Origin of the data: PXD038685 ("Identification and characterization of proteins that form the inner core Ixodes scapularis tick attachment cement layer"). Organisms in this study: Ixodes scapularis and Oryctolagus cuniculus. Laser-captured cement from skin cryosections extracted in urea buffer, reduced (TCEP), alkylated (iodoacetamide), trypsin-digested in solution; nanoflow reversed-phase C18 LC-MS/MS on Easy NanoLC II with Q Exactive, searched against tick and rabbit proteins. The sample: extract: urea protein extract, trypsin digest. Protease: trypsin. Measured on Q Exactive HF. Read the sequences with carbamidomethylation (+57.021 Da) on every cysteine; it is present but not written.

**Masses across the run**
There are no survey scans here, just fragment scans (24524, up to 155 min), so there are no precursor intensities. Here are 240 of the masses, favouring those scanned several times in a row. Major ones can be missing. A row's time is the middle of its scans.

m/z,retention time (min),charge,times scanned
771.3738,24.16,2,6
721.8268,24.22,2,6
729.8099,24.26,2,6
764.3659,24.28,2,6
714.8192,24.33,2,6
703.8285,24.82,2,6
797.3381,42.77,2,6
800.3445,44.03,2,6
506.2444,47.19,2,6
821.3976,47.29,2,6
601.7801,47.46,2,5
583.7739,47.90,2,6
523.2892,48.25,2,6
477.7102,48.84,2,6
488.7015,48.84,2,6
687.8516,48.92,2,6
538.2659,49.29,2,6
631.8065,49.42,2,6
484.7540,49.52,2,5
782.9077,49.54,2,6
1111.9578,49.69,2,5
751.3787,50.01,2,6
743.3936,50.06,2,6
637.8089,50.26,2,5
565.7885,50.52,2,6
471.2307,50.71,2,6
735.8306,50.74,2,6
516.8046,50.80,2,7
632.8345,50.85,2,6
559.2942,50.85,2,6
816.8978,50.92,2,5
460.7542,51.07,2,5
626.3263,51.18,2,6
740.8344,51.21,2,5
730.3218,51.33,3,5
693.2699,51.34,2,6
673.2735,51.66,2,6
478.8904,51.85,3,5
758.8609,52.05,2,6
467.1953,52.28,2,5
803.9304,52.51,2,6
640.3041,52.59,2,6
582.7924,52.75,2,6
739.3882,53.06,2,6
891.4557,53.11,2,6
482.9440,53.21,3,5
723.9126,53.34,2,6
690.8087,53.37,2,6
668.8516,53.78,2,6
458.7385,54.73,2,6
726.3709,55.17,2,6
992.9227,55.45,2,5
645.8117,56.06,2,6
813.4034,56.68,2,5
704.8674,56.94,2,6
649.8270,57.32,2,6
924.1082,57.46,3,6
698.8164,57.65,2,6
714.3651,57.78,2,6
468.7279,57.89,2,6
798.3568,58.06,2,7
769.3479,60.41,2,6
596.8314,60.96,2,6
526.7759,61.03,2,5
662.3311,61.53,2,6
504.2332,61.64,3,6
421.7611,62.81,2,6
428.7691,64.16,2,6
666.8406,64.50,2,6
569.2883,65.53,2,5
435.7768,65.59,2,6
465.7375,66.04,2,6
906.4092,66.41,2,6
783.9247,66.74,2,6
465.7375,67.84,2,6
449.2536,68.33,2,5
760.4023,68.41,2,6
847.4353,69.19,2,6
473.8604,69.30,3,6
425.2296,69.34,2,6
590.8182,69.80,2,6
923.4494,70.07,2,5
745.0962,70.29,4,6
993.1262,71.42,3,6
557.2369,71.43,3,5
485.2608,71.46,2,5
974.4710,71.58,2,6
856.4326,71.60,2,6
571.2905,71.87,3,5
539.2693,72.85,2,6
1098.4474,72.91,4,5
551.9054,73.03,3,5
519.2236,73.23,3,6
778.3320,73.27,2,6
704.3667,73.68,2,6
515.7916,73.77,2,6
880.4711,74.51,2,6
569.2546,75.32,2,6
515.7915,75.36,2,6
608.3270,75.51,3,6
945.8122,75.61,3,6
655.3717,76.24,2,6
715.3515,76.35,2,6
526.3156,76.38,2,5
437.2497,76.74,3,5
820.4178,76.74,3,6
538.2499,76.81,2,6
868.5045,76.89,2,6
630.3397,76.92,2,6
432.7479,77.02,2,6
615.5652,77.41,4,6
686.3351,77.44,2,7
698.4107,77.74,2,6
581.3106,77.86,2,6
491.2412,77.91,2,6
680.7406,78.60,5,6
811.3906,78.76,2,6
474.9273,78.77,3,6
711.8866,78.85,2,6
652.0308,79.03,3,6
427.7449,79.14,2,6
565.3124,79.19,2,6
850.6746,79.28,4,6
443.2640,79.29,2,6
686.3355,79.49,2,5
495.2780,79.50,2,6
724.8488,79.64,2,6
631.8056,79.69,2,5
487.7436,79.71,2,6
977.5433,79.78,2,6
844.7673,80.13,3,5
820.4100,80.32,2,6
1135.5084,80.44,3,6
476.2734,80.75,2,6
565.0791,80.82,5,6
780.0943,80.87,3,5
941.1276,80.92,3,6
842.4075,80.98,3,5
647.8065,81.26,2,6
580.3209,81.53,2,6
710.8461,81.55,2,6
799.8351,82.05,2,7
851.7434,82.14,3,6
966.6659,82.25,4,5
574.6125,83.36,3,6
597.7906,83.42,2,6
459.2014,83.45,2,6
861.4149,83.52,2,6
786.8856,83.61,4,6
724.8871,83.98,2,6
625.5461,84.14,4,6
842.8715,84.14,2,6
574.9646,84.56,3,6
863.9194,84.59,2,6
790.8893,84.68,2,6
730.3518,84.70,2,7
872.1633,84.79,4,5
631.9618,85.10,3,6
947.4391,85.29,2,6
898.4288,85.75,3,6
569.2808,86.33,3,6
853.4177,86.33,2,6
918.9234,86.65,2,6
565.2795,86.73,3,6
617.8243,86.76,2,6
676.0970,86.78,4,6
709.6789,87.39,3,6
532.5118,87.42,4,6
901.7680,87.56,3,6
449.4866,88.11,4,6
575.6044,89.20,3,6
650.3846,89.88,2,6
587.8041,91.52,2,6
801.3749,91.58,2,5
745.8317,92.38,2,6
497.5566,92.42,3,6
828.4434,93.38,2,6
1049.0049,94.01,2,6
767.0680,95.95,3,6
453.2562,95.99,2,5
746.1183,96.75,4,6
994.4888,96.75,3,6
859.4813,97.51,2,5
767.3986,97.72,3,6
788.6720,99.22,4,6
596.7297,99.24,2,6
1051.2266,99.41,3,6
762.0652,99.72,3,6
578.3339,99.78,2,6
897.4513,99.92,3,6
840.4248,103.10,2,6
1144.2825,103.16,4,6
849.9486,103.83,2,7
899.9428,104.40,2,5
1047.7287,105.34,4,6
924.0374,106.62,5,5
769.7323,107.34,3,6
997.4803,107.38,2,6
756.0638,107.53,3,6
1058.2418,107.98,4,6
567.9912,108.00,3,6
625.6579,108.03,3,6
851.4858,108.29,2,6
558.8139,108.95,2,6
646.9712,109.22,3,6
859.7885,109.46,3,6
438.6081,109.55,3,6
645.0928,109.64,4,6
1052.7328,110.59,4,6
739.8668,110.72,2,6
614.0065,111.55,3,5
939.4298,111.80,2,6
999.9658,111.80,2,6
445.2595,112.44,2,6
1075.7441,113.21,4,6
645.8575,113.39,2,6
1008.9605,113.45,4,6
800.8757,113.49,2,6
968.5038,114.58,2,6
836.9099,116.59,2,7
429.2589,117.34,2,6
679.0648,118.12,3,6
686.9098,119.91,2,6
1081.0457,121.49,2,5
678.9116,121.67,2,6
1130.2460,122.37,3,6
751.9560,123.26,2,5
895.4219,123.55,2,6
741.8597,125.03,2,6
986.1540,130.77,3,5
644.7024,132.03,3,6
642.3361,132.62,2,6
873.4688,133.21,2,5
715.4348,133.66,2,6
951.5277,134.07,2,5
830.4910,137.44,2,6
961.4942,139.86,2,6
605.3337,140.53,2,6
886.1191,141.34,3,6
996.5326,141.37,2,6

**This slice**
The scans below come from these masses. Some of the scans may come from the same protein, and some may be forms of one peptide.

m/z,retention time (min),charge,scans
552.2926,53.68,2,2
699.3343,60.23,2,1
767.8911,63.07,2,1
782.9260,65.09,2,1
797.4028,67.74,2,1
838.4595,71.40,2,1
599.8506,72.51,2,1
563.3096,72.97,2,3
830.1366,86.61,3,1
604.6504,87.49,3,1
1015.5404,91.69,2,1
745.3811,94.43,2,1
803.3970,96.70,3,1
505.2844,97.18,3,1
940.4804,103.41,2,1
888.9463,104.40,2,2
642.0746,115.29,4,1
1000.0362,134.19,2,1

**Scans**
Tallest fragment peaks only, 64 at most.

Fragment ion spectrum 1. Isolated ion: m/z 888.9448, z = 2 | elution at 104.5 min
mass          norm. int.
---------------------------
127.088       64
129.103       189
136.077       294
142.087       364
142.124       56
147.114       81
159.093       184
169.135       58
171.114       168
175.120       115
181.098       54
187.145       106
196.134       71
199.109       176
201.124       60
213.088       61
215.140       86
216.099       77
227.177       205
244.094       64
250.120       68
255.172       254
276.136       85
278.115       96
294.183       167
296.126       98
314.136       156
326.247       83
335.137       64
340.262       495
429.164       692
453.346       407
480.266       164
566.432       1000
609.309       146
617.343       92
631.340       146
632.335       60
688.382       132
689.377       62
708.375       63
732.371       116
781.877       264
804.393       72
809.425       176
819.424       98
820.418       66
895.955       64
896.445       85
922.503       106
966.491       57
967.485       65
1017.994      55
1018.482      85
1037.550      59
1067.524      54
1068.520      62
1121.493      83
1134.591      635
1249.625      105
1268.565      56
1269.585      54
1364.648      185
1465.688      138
Match: LTPTDDPDLTVEWFK - high
Protein: Kettin, putative (IscW_ISCW017764, B7PGA6)
Fragment ions: 129.103 -> y1-18, 147.114 -> y1, 159.093 -> imm. W, 187.145 -> a2, 215.140 -> b2, 294.183 -> y2, 296.126 -> internal-PTD-18, 314.136 -> internal-PTD, 429.164 -> internal-PTDD, 480.266 -> y3, 609.309 -> y4, 708.375 -> y5, 781.877 -> y13^2, 809.425 -> y6, 922.503 -> y7, 1037.550 -> y8, 1134.591 -> y9, 1249.625 -> y10, 1364.648 -> y11, 1465.688 -> y12

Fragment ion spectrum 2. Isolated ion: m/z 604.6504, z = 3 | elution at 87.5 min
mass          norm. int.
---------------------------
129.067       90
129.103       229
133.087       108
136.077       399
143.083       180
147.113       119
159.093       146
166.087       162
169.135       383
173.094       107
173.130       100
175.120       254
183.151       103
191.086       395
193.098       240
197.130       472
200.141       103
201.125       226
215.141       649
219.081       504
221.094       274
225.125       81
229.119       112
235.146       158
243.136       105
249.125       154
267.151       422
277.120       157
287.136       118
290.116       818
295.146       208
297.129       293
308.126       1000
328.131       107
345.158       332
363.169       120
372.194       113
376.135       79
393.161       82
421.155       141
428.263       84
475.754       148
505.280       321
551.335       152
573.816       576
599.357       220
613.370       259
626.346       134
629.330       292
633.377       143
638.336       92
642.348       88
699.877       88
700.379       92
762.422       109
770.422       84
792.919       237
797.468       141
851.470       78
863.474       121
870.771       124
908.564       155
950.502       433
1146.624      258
Match: EIFFEPVSTEKPNFK - high
Protein: Kettin, putative (IscW_ISCW017764, B7PGA6)
Fragment ions: 129.103 -> y1-18, 147.113 -> y1, 215.141 -> a2, 225.125 -> b2-18, 243.136 -> b2, 372.194 -> b3-18, 475.754 -> y8^2, 505.280 -> y4, 573.816 -> y10^2, 629.330 -> y11-18^2, 633.377 -> y5, 638.336 -> y11^2, 642.348 -> internal-PVSTEK, 762.422 -> y6, 863.474 -> y7, 950.502 -> y8, 1146.624 -> y10

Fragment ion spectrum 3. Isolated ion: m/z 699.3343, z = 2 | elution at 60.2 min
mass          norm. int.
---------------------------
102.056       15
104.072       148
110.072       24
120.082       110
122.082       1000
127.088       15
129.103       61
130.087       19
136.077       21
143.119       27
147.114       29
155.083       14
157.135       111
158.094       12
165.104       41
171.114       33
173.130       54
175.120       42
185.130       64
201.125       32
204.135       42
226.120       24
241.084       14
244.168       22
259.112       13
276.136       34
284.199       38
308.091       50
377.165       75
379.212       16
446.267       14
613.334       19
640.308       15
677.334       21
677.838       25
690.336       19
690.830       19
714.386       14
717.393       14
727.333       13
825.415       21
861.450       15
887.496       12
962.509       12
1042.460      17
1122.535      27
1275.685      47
Match: FQCTFTGQPSPK - fairly high
Protein: Kettin, putative (IscW_ISCW017764, B7PGA6)
Fragment ions: 120.082 -> imm. F, 129.103 -> y1-18, 130.087 -> y1-17, 147.114 -> y1, 244.168 -> y2, 259.112 -> b2-17, 276.136 -> b2, 613.334 -> y6, 690.336 -> precursor-18^2, 690.830 -> precursor-17^2, 714.386 -> y7, 861.450 -> y8, 962.509 -> y9, 1122.535 -> y10

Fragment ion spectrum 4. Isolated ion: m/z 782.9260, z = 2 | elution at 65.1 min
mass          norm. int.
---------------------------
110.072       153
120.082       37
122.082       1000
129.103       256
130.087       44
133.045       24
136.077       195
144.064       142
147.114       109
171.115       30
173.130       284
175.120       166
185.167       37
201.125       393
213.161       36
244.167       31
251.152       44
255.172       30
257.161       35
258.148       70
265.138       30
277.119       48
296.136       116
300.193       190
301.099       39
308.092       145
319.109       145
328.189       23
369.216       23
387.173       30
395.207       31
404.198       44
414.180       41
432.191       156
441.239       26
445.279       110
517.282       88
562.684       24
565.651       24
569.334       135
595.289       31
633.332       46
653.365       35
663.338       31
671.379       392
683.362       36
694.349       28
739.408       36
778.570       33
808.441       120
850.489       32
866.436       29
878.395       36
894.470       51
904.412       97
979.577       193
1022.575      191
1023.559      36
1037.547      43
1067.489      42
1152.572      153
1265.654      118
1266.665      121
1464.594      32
Match: SLVLDTQHPEGLQK - high
Protein: Kettin, putative (IscW_ISCW017764, B7PGA6)
Fragment ions: 110.072 -> imm. H, 129.103 -> y1-18, 130.087 -> y1-17, 147.114 -> y1, 173.130 -> a2, 201.125 -> b2, 257.161 -> y2-18, 258.148 -> y2-17, 300.193 -> b3, 328.189 -> internal-VLD, 445.279 -> y4, 633.332 -> y11^2, 653.365 -> y6-18, 671.379 -> y6, 739.408 -> y13^2, 808.441 -> y7, 894.470 -> b8, 1037.547 -> y9, 1152.572 -> y10, 1265.654 -> y11, 1266.665 -> y11 M+1

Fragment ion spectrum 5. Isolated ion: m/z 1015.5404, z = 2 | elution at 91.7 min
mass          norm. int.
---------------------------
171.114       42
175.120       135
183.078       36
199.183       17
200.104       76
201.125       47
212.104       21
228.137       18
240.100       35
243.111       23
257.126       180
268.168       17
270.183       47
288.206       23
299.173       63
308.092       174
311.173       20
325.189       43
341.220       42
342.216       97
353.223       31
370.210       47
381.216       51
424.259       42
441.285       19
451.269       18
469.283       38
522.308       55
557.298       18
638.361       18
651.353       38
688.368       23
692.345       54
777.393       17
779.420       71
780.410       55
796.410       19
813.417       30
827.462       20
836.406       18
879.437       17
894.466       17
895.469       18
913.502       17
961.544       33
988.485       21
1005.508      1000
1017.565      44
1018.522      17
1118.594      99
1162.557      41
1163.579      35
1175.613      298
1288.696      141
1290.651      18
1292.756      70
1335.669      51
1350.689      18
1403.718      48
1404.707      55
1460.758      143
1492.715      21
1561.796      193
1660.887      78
Match: AQGLVTGDLGIPEQEAYIR - high
Protein: Kettin, putative (IscW_ISCW017764, B7PGA6)
Fragment ions: 171.114 -> internal-GL, 175.120 -> y1, 183.078 -> b2-17, 200.104 -> b2, 201.125 -> internal-VT, 240.100 -> b3-17, 257.126 -> b3, 268.168 -> internal-GIP, 270.183 -> internal-GLV, 288.206 -> y2, 299.173 -> internal-QGL, 342.216 -> a4, 370.210 -> b4, 441.285 -> a5, 451.269 -> y3, 469.283 -> b5, 522.308 -> y4, 651.353 -> y5, 779.420 -> y6, 894.466 -> b10-18, 895.469 -> b10-17, 988.485 -> y8-17, 1005.508 -> y8, 1118.594 -> y9, 1175.613 -> y10, 1288.696 -> y11, 1403.718 -> y12, 1460.758 -> y13, 1561.796 -> y14, 1660.887 -> y15

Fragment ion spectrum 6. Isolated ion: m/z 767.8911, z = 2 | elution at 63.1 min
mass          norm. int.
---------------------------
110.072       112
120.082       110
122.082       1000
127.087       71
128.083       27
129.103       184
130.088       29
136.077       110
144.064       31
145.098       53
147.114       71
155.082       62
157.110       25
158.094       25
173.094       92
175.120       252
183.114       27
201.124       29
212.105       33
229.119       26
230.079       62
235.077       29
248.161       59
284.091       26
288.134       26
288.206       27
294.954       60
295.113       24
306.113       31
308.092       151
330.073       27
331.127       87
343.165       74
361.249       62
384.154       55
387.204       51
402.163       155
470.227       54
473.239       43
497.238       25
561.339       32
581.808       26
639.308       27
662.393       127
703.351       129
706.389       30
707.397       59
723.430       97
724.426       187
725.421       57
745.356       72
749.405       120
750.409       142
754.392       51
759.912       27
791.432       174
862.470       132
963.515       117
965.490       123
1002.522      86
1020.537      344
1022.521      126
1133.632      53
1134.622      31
Match: ATNDLGTAETTATLR - high
Protein: Kettin, putative (IscW_ISCW017764, B7PGA6)
Fragment ions: 145.098 -> a2, 155.082 -> b2-18, 157.110 -> y1-18, 158.094 -> y1-17, 173.094 -> b2, 175.120 -> y1, 288.206 -> y2, 331.127 -> internal-TND, 343.165 -> internal-NDL, 384.154 -> b4-18, 402.163 -> b4, 497.238 -> b5-18, 561.339 -> y5, 662.393 -> y6, 791.432 -> y7, 862.470 -> y8, 963.515 -> y9, 1002.522 -> y10-18, 1020.537 -> y10, 1133.632 -> y11

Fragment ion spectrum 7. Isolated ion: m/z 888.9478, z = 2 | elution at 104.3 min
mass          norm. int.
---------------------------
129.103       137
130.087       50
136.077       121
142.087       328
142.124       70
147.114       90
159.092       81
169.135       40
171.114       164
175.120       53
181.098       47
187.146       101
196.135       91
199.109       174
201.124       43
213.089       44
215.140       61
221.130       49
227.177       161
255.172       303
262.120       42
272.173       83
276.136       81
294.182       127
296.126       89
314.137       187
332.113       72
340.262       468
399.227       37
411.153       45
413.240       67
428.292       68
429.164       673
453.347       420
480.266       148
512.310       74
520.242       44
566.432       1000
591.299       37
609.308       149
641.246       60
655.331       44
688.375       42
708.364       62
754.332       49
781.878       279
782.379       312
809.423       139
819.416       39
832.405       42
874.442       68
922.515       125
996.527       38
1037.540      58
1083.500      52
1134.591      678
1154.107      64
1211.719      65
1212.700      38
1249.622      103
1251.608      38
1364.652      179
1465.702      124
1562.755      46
The same precursor as scan 1 and at about the same time. Recurring here: that scan's y6, y7, y8, y9, y10, y11, y12 and y13^2.
Match: LTPTDDPDLTVEWFK - high
Protein: Kettin, putative (IscW_ISCW017764, B7PGA6)
Fragment ions: 129.103 -> y1-18, 130.087 -> y1-17, 147.114 -> y1, 159.092 -> imm. W, 187.146 -> a2, 215.140 -> b2, 294.182 -> y2, 296.126 -> internal-PTD-18, 314.137 -> internal-PTD, 332.113 -> internal-TDD, 413.240 -> b4, 429.164 -> internal-PTDD, 480.266 -> y3, 591.299 -> y4-18, 609.308 -> y4, 641.246 -> internal-PTDDPD, 655.331 -> internal-PDLTVE, 781.878 -> y13^2, 782.379 -> y13^2 M+1, 809.423 -> y6, 832.405 -> y14^2, 922.515 -> y7, 1037.540 -> y8, 1134.591 -> y9, 1249.622 -> y10, 1364.652 -> y11, 1465.702 -> y12, 1562.755 -> y13

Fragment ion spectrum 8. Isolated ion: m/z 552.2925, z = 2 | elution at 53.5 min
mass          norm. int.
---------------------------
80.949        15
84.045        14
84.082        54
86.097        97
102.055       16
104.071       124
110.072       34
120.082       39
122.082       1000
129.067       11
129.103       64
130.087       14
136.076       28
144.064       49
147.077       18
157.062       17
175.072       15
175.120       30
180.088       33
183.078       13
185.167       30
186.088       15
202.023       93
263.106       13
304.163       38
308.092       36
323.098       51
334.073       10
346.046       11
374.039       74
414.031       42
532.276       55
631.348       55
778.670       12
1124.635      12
Match: SSANLVVEER - fairly high
Protein: Kettin, putative (IscW_ISCW017764, B7PGA6)
Fragment ions: 84.045 -> imm. E-18, 86.097 -> imm. L/I, 102.055 -> imm. E, 147.077 -> a2, 157.062 -> b2-18, 175.072 -> b2, 175.120 -> y1, 304.163 -> y2, 532.276 -> y4, 631.348 -> y5

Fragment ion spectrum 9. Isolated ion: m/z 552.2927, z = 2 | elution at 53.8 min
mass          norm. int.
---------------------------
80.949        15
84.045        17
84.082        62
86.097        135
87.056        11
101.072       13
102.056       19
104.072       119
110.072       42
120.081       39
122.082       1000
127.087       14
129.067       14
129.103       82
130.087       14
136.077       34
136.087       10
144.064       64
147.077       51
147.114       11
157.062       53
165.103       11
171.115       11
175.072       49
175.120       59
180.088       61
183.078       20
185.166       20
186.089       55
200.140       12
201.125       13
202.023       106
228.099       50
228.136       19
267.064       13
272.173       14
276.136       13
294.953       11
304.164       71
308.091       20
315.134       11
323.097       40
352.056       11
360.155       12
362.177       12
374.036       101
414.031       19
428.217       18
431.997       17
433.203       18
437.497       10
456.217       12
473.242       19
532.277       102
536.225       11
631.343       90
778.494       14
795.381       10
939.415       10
Same precursor as scan 8 and at about the same time. The peaks in common include scan 8's b2, y1, y2, y4 and y5.
Match: SSANLVVEER - high
Protein: Kettin, putative (IscW_ISCW017764, B7PGA6)
Fragment ions: 84.045 -> imm. E-18, 86.097 -> imm. L/I, 87.056 -> imm. N, 102.056 -> imm. E, 147.077 -> a2, 157.062 -> b2-18, 175.072 -> b2, 175.120 -> y1, 228.099 -> b3-18, 304.164 -> y2, 360.155 -> b4, 433.203 -> y3, 456.217 -> b5-17, 473.242 -> b5, 532.277 -> y4, 631.343 -> y5

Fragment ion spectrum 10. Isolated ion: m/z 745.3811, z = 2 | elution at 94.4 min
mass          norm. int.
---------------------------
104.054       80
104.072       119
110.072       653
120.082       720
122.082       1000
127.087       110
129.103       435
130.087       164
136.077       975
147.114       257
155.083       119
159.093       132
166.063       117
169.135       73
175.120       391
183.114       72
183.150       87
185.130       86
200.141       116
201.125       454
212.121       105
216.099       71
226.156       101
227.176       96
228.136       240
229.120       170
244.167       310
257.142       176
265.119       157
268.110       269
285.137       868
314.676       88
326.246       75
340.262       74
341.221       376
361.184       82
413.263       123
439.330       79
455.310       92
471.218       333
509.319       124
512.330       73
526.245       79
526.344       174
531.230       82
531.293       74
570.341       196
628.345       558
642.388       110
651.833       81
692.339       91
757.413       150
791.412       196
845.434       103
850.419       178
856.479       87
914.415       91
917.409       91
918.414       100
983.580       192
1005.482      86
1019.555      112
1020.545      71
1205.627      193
Match: FHWYVN(+0.98)GVELPK - high
Protein: Kettin, putative (IscW_ISCW017764, B7PGA6)
Fragment ions: 110.072 -> imm. H, 120.082 -> imm. F, 129.103 -> y1-18, 130.087 -> y1-17, 136.077 -> imm. Y, 147.114 -> y1, 159.093 -> imm. W, 226.156 -> y2-18, 244.167 -> y2, 257.142 -> a2, 285.137 -> b2, 471.218 -> b3, 642.388 -> y6, 757.413 -> y7, 856.479 -> y8, 1019.555 -> y9, 1205.627 -> y10

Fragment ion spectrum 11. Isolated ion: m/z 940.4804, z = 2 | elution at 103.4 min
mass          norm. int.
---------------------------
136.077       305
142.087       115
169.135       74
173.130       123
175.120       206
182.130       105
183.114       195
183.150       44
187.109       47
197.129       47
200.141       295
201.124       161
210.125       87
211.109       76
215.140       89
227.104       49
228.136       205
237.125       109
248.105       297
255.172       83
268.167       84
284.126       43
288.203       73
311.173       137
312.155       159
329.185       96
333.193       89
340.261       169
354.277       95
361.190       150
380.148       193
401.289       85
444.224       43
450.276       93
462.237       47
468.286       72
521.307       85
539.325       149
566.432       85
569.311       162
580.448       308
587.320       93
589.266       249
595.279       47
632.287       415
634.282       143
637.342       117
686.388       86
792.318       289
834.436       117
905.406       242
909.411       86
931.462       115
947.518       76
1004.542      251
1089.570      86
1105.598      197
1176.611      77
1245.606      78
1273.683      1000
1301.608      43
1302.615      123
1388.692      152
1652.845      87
Match: QVTYDPATGLCCLIIR - high
Protein: Kettin, putative (IscW_ISCW017764, B7PGA6)
Fragment ions: 136.077 -> imm. Y, 173.130 -> internal-VT-28, 175.120 -> y1, 183.114 -> internal-VT-18, 200.141 -> a2, 201.124 -> internal-VT, 210.125 -> b2-18, 211.109 -> b2-17, 228.136 -> b2, 284.126 -> internal-DPA, 288.203 -> y2, 311.173 -> b3-18, 312.155 -> b3-17, 329.185 -> b3, 340.261 -> internal-LII, 380.148 -> internal-TYD, 401.289 -> y3, 589.266 -> b5-18, 637.342 -> y11^2, 834.436 -> y6, 931.462 -> precursor-18^2, 947.518 -> y7, 1004.542 -> y8, 1105.598 -> y9, 1176.611 -> y10, 1273.683 -> y11, 1388.692 -> y12, 1652.845 -> y14

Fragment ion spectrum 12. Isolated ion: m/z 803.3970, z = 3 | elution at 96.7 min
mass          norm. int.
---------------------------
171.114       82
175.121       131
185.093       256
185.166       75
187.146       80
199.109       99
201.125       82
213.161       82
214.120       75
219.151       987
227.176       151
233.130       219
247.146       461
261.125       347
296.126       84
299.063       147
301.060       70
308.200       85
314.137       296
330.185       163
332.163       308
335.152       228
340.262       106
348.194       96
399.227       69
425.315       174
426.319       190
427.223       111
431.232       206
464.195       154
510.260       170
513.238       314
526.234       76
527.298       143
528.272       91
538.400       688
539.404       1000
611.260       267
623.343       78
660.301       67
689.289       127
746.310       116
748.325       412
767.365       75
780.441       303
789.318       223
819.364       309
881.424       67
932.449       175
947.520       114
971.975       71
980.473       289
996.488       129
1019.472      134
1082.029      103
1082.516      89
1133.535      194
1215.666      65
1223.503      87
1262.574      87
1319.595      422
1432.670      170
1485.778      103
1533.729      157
Match: FVTTPTDLTLGENSLAHFECR - high
Protein: Kettin, putative (IscW_ISCW017764, B7PGA6)
Fragment ions: 171.114 -> internal-LG, 175.121 -> y1, 199.109 -> internal-TP, 201.125 -> internal-VT, 219.151 -> a2, 247.146 -> b2, 296.126 -> internal-PTD-18, 314.137 -> internal-PTD, 330.185 -> b3-18, 335.152 -> y2, 348.194 -> b3, 399.227 -> internal-VTTP, 427.223 -> internal-PTDL, 431.232 -> b4-18, 464.195 -> y3, 528.272 -> internal-PTDLT, 611.260 -> y4, 660.301 -> y11^2, 748.325 -> y5, 767.365 -> y13^2, 819.364 -> y6, 881.424 -> y15^2, 932.449 -> y7, 980.473 -> y17^2, 1019.472 -> y8, 1133.535 -> y9, 1262.574 -> y10, 1319.595 -> y11, 1432.670 -> y12, 1533.729 -> y13

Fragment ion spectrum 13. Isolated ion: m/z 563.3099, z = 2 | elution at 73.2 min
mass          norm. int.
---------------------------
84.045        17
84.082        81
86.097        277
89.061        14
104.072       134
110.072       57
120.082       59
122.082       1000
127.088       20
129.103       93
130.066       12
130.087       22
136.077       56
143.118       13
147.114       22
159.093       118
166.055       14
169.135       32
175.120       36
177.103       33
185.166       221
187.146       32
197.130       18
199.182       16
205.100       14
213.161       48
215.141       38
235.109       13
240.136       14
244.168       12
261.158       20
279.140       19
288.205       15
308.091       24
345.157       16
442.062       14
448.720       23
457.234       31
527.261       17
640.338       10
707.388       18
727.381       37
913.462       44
Match: no confident match

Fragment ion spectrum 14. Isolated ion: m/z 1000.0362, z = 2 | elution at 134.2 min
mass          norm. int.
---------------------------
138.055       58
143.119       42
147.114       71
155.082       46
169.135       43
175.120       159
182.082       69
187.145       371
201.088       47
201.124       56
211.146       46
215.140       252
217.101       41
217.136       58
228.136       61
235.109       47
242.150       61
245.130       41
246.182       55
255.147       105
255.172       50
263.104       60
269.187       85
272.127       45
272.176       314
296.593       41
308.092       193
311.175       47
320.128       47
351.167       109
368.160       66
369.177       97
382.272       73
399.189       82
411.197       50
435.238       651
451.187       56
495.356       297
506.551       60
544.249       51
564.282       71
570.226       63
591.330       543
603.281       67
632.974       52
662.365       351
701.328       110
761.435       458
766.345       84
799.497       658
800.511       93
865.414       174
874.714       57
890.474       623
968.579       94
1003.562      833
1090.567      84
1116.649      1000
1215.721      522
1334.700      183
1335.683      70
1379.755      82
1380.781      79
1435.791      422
Match: TISDFGYVILEVAGVYPR - high
Protein: Kettin, putative (IscW_ISCW017764, B7PGA6)
Fragment ions: 175.120 -> y1, 187.145 -> a2, 201.124 -> internal-IS, 215.140 -> b2, 228.136 -> internal-VAG, 235.109 -> internal-DF-28, 255.147 -> y2-17, 263.104 -> internal-DF, 272.176 -> y2, 320.128 -> internal-DFG, 368.160 -> internal-FGY, 399.189 -> b4-18, 435.238 -> y3, 591.330 -> y5, 603.281 -> b6-18, 662.365 -> y6, 761.435 -> y7, 766.345 -> b7-18, 865.414 -> b8-18, 890.474 -> y8, 1003.562 -> y9, 1116.649 -> y10, 1215.721 -> y11, 1435.791 -> y13

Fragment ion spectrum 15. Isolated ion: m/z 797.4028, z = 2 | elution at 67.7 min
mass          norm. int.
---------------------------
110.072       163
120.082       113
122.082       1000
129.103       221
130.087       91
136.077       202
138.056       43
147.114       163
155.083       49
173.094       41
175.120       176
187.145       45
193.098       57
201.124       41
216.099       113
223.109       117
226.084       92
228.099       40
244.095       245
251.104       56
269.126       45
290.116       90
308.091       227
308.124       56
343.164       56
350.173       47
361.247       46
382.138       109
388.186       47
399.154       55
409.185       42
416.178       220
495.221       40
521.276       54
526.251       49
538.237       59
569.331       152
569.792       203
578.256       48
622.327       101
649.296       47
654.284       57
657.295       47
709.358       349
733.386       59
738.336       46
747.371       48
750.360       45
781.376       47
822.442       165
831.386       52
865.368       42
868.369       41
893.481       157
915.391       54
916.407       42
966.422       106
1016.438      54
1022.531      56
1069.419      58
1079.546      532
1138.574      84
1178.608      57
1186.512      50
Match: ATNEVGEAISTCTIK - high
Protein: Kettin, putative (IscW_ISCW017764, B7PGA6)
Fragment ions: 129.103 -> y1-18, 130.087 -> y1-17, 147.114 -> y1, 155.083 -> b2-18, 173.094 -> b2, 269.126 -> b3-18, 343.164 -> internal-NEV, 361.247 -> y3, 388.186 -> a4, 399.154 -> b4-17, 416.178 -> b4, 521.276 -> y4, 622.327 -> y5, 709.358 -> y6, 822.442 -> y7, 893.481 -> y8, 1022.531 -> y9, 1079.546 -> y10, 1178.608 -> y11

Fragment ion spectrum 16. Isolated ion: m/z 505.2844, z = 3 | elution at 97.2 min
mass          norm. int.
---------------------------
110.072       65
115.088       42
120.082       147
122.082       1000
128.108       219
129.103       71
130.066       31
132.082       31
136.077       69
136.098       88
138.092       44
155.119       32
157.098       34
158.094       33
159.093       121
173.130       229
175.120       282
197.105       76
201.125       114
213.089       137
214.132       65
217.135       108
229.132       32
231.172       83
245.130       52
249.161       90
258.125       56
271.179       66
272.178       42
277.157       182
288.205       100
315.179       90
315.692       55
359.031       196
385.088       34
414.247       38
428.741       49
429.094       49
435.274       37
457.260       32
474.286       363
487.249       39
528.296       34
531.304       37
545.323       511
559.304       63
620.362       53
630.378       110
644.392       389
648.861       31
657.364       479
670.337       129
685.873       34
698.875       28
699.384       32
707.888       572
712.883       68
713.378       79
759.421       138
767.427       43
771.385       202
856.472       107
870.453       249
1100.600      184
Match: VTGRPFPDVAWLR - high
Protein: Kettin, putative (IscW_ISCW017764, B7PGA6)
Fragment ions: 120.082 -> imm. F, 158.094 -> y1-17, 159.093 -> imm. W, 173.130 -> a2, 175.120 -> y1, 201.125 -> b2, 213.089 -> internal-PD, 214.132 -> internal-GR, 217.135 -> internal-PF-28, 229.132 -> y3-17^2, 245.130 -> internal-PF, 258.125 -> internal-AW, 271.179 -> y2-17, 288.205 -> y2, 315.179 -> internal-TGR, 414.247 -> b4, 428.741 -> y7^2, 457.260 -> y3-17, 474.286 -> y3, 528.296 -> y4-17, 545.323 -> y4, 644.392 -> y5, 657.364 -> y11^2, 707.888 -> y12^2, 759.421 -> y6, 856.472 -> y7, 870.453 -> b8, 1100.600 -> y9

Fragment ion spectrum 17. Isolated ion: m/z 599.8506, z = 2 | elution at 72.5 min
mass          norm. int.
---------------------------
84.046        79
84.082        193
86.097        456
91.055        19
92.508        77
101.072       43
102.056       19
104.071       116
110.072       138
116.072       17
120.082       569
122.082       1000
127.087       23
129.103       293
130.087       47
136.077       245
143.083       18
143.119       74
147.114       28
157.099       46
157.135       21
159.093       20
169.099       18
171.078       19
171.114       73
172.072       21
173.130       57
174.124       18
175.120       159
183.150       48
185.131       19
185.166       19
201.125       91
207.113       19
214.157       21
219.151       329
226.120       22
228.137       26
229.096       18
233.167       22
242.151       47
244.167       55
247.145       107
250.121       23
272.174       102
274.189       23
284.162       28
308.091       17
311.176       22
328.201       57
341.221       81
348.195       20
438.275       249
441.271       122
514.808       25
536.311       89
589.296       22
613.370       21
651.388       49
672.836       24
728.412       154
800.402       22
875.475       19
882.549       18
Match: FVTSLGGVPPPK - high
Protein: Kettin, putative (IscW_ISCW017764, B7PGA6)
Fragment ions: 84.082 -> imm. K-17, 86.097 -> imm. L/I, 120.082 -> imm. F, 129.103 -> y1-18, 130.087 -> y1-17, 147.114 -> y1, 219.151 -> a2, 228.137 -> internal-LGG, 244.167 -> y2, 247.145 -> b2, 311.176 -> internal-GGVP, 341.221 -> y3, 348.195 -> b3, 438.275 -> y4, 651.388 -> y7

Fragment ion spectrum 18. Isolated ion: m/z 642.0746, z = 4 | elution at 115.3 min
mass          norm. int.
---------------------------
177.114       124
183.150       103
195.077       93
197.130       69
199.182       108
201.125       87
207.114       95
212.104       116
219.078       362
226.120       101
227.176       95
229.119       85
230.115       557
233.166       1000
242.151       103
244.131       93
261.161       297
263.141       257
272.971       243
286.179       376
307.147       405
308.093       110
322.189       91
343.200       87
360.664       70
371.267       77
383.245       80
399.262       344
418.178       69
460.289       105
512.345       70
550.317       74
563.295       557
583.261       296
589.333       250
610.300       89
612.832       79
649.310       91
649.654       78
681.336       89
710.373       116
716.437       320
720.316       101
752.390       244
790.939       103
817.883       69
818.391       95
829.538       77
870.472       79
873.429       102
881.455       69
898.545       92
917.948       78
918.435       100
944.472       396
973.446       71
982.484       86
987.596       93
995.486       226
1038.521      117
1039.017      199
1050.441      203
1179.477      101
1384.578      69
Match: FLTQIQSLLDKVEGDSAHFECK - fairly high
Protein: Kettin, putative (IscW_ISCW017764, B7PGA6)
Fragment ions: 233.166 -> a2, 261.161 -> b2, 307.147 -> y2, 343.200 -> internal-LTQ, 360.664 -> y5^2, 418.178 -> y3-18, 583.261 -> y4, 720.316 -> y5, 817.883 -> y14^2, 818.391 -> y14^2 M+1, 917.948 -> y16^2, 973.446 -> y17-17^2, 1038.521 -> y18^2, 1039.017 -> y18^2 M+1, 1050.441 -> y9, 1179.477 -> y10

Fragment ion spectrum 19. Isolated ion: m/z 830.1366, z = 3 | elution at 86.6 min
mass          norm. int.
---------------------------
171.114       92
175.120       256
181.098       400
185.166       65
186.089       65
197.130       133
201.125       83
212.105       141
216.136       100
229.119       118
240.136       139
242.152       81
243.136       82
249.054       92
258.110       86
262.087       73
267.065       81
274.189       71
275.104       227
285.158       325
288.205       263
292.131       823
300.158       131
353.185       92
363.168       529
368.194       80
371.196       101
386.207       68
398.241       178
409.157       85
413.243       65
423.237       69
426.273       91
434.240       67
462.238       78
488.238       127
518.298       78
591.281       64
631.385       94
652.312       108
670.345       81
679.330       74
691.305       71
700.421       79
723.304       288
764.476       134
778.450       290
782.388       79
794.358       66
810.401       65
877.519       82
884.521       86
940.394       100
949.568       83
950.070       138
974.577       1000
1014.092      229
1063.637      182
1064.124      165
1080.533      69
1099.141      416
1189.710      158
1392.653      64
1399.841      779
Match: YQAVEIQEKPISKPVFITELR - high
Protein: Kettin, putative (IscW_ISCW017764, B7PGA6)
Fragment ions: 171.114 -> internal-AV, 175.120 -> y1, 197.130 -> internal-PV, 201.125 -> internal-IS, 216.136 -> internal-SK, 229.119 -> internal-VE, 242.152 -> internal-IQ, 243.136 -> internal-EI, 258.110 -> internal-QE, 275.104 -> b2-17, 288.205 -> y2, 292.131 -> b2, 300.158 -> internal-AVE, 353.185 -> internal-EIQ-18, 363.168 -> b3, 368.194 -> internal-QEK-18, 371.196 -> internal-EIQ, 386.207 -> internal-QEK, 413.243 -> internal-AVEI, 426.273 -> internal-KPIS, 434.240 -> a4, 462.238 -> b4, 518.298 -> y4, 591.281 -> b5, 631.385 -> y5, 700.421 -> y12^2, 764.476 -> y13^2, 778.450 -> y6, 877.519 -> y7, 884.521 -> y15-17^2, 949.568 -> y16^2, 950.070 -> y16^2 M+1, 974.577 -> y8, 1014.092 -> y17^2, 1099.141 -> y19^2, 1189.710 -> y10, 1399.841 -> y12

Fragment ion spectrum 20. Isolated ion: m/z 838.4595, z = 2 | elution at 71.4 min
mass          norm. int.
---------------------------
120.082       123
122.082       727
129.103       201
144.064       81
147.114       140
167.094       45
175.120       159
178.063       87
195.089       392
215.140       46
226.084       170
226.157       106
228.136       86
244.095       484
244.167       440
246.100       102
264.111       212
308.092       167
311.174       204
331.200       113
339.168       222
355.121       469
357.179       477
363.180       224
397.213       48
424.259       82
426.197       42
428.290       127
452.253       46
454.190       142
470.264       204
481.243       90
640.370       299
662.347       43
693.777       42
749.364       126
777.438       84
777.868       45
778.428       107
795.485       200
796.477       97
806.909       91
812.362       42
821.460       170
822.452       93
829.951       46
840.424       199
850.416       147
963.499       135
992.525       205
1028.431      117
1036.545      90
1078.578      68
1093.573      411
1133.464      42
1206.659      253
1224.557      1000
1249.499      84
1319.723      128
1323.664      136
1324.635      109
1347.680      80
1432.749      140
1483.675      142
Match: ENIILTSQHPDALPK - high
Protein: Kettin, putative (IscW_ISCW017764, B7PGA6)
Fragment ions: 129.103 -> y1-18, 147.114 -> y1, 226.084 -> b2-18, 226.157 -> y2-18, 244.095 -> b2, 244.167 -> y2, 339.168 -> b3-18, 357.179 -> b3, 363.180 -> internal-QHP, 397.213 -> internal-PDAL, 428.290 -> y4, 452.253 -> b4-18, 470.264 -> b4, 640.370 -> y6, 777.438 -> y7, 829.951 -> precursor-17^2, 992.525 -> y9, 1036.545 -> b9, 1093.573 -> y10, 1206.659 -> y11, 1432.749 -> b13
Probable co-eluting peptide: GHCVPVSECGCLFR, 2+, precursor 839.38. Ions: 175.120 -> y1, 195.089 -> b2, 355.121 -> b3, 454.190 -> b4, 812.362 -> y6, 1028.431 -> y8, 1224.557 -> y10

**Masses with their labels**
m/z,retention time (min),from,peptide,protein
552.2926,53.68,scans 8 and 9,SSANLVVEER,"Kettin, putative (B7PGA6)"
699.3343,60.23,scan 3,FQCTFTGQPSPK,"Kettin, putative (B7PGA6)"
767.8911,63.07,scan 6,ATNDLGTAETTATLR,"Kettin, putative (B7PGA6)"
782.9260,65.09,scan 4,SLVLDTQHPEGLQK,"Kettin, putative (B7PGA6)"
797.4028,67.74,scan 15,ATNEVGEAISTCTIK,"Kettin, putative (B7PGA6)"
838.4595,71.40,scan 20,ENIILTSQHPDALPK,"Kettin, putative (B7PGA6)"
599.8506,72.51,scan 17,FVTSLGGVPPPK,"Kettin, putative (B7PGA6)"
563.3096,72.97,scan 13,unknown,-
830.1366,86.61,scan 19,YQAVEIQEKPISKPVFITELR,"Kettin, putative (B7PGA6)"
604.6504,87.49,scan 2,EIFFEPVSTEKPNFK,"Kettin, putative (B7PGA6)"
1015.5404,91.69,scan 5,AQGLVTGDLGIPEQEAYIR,"Kettin, putative (B7PGA6)"
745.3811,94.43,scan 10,FHWYVN(+0.98)GVELPK,"Kettin, putative (B7PGA6)"
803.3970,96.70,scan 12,FVTTPTDLTLGENSLAHFECR,"Kettin, putative (B7PGA6)"
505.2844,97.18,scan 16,VTGRPFPDVAWLR,"Kettin, putative (B7PGA6)"
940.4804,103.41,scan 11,QVTYDPATGLCCLIIR,"Kettin, putative (B7PGA6)"
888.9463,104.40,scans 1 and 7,LTPTDDPDLTVEWFK,"Kettin, putative (B7PGA6)"
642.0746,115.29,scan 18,FLTQIQSLLDKVEGDSAHFECK,"Kettin, putative (B7PGA6)"
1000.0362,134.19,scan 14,TISDFGYVILEVAGVYPR,"Kettin, putative (B7PGA6)"

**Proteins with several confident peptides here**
- Scans 1, 2, 3, 4, 5, 6, 7, 8, 9, 10, 11, 12, 14, 15, 16, 17, 18, 19 and 20: 17 peptides of Kettin, putative (IscW_ISCW017764, B7PGA6). These scans cover residues 73-88, 339-351, 790-808, 825-839, 1734-1747, 2157-2177, 2247-2261, 2456-2467, 2633-2647, 2652-2666, 3361-3375, 3478-3498, 3526-3543, 3615-3636, 4240-4251, 4304-4313 and 4553-4564 of its 4588 residues.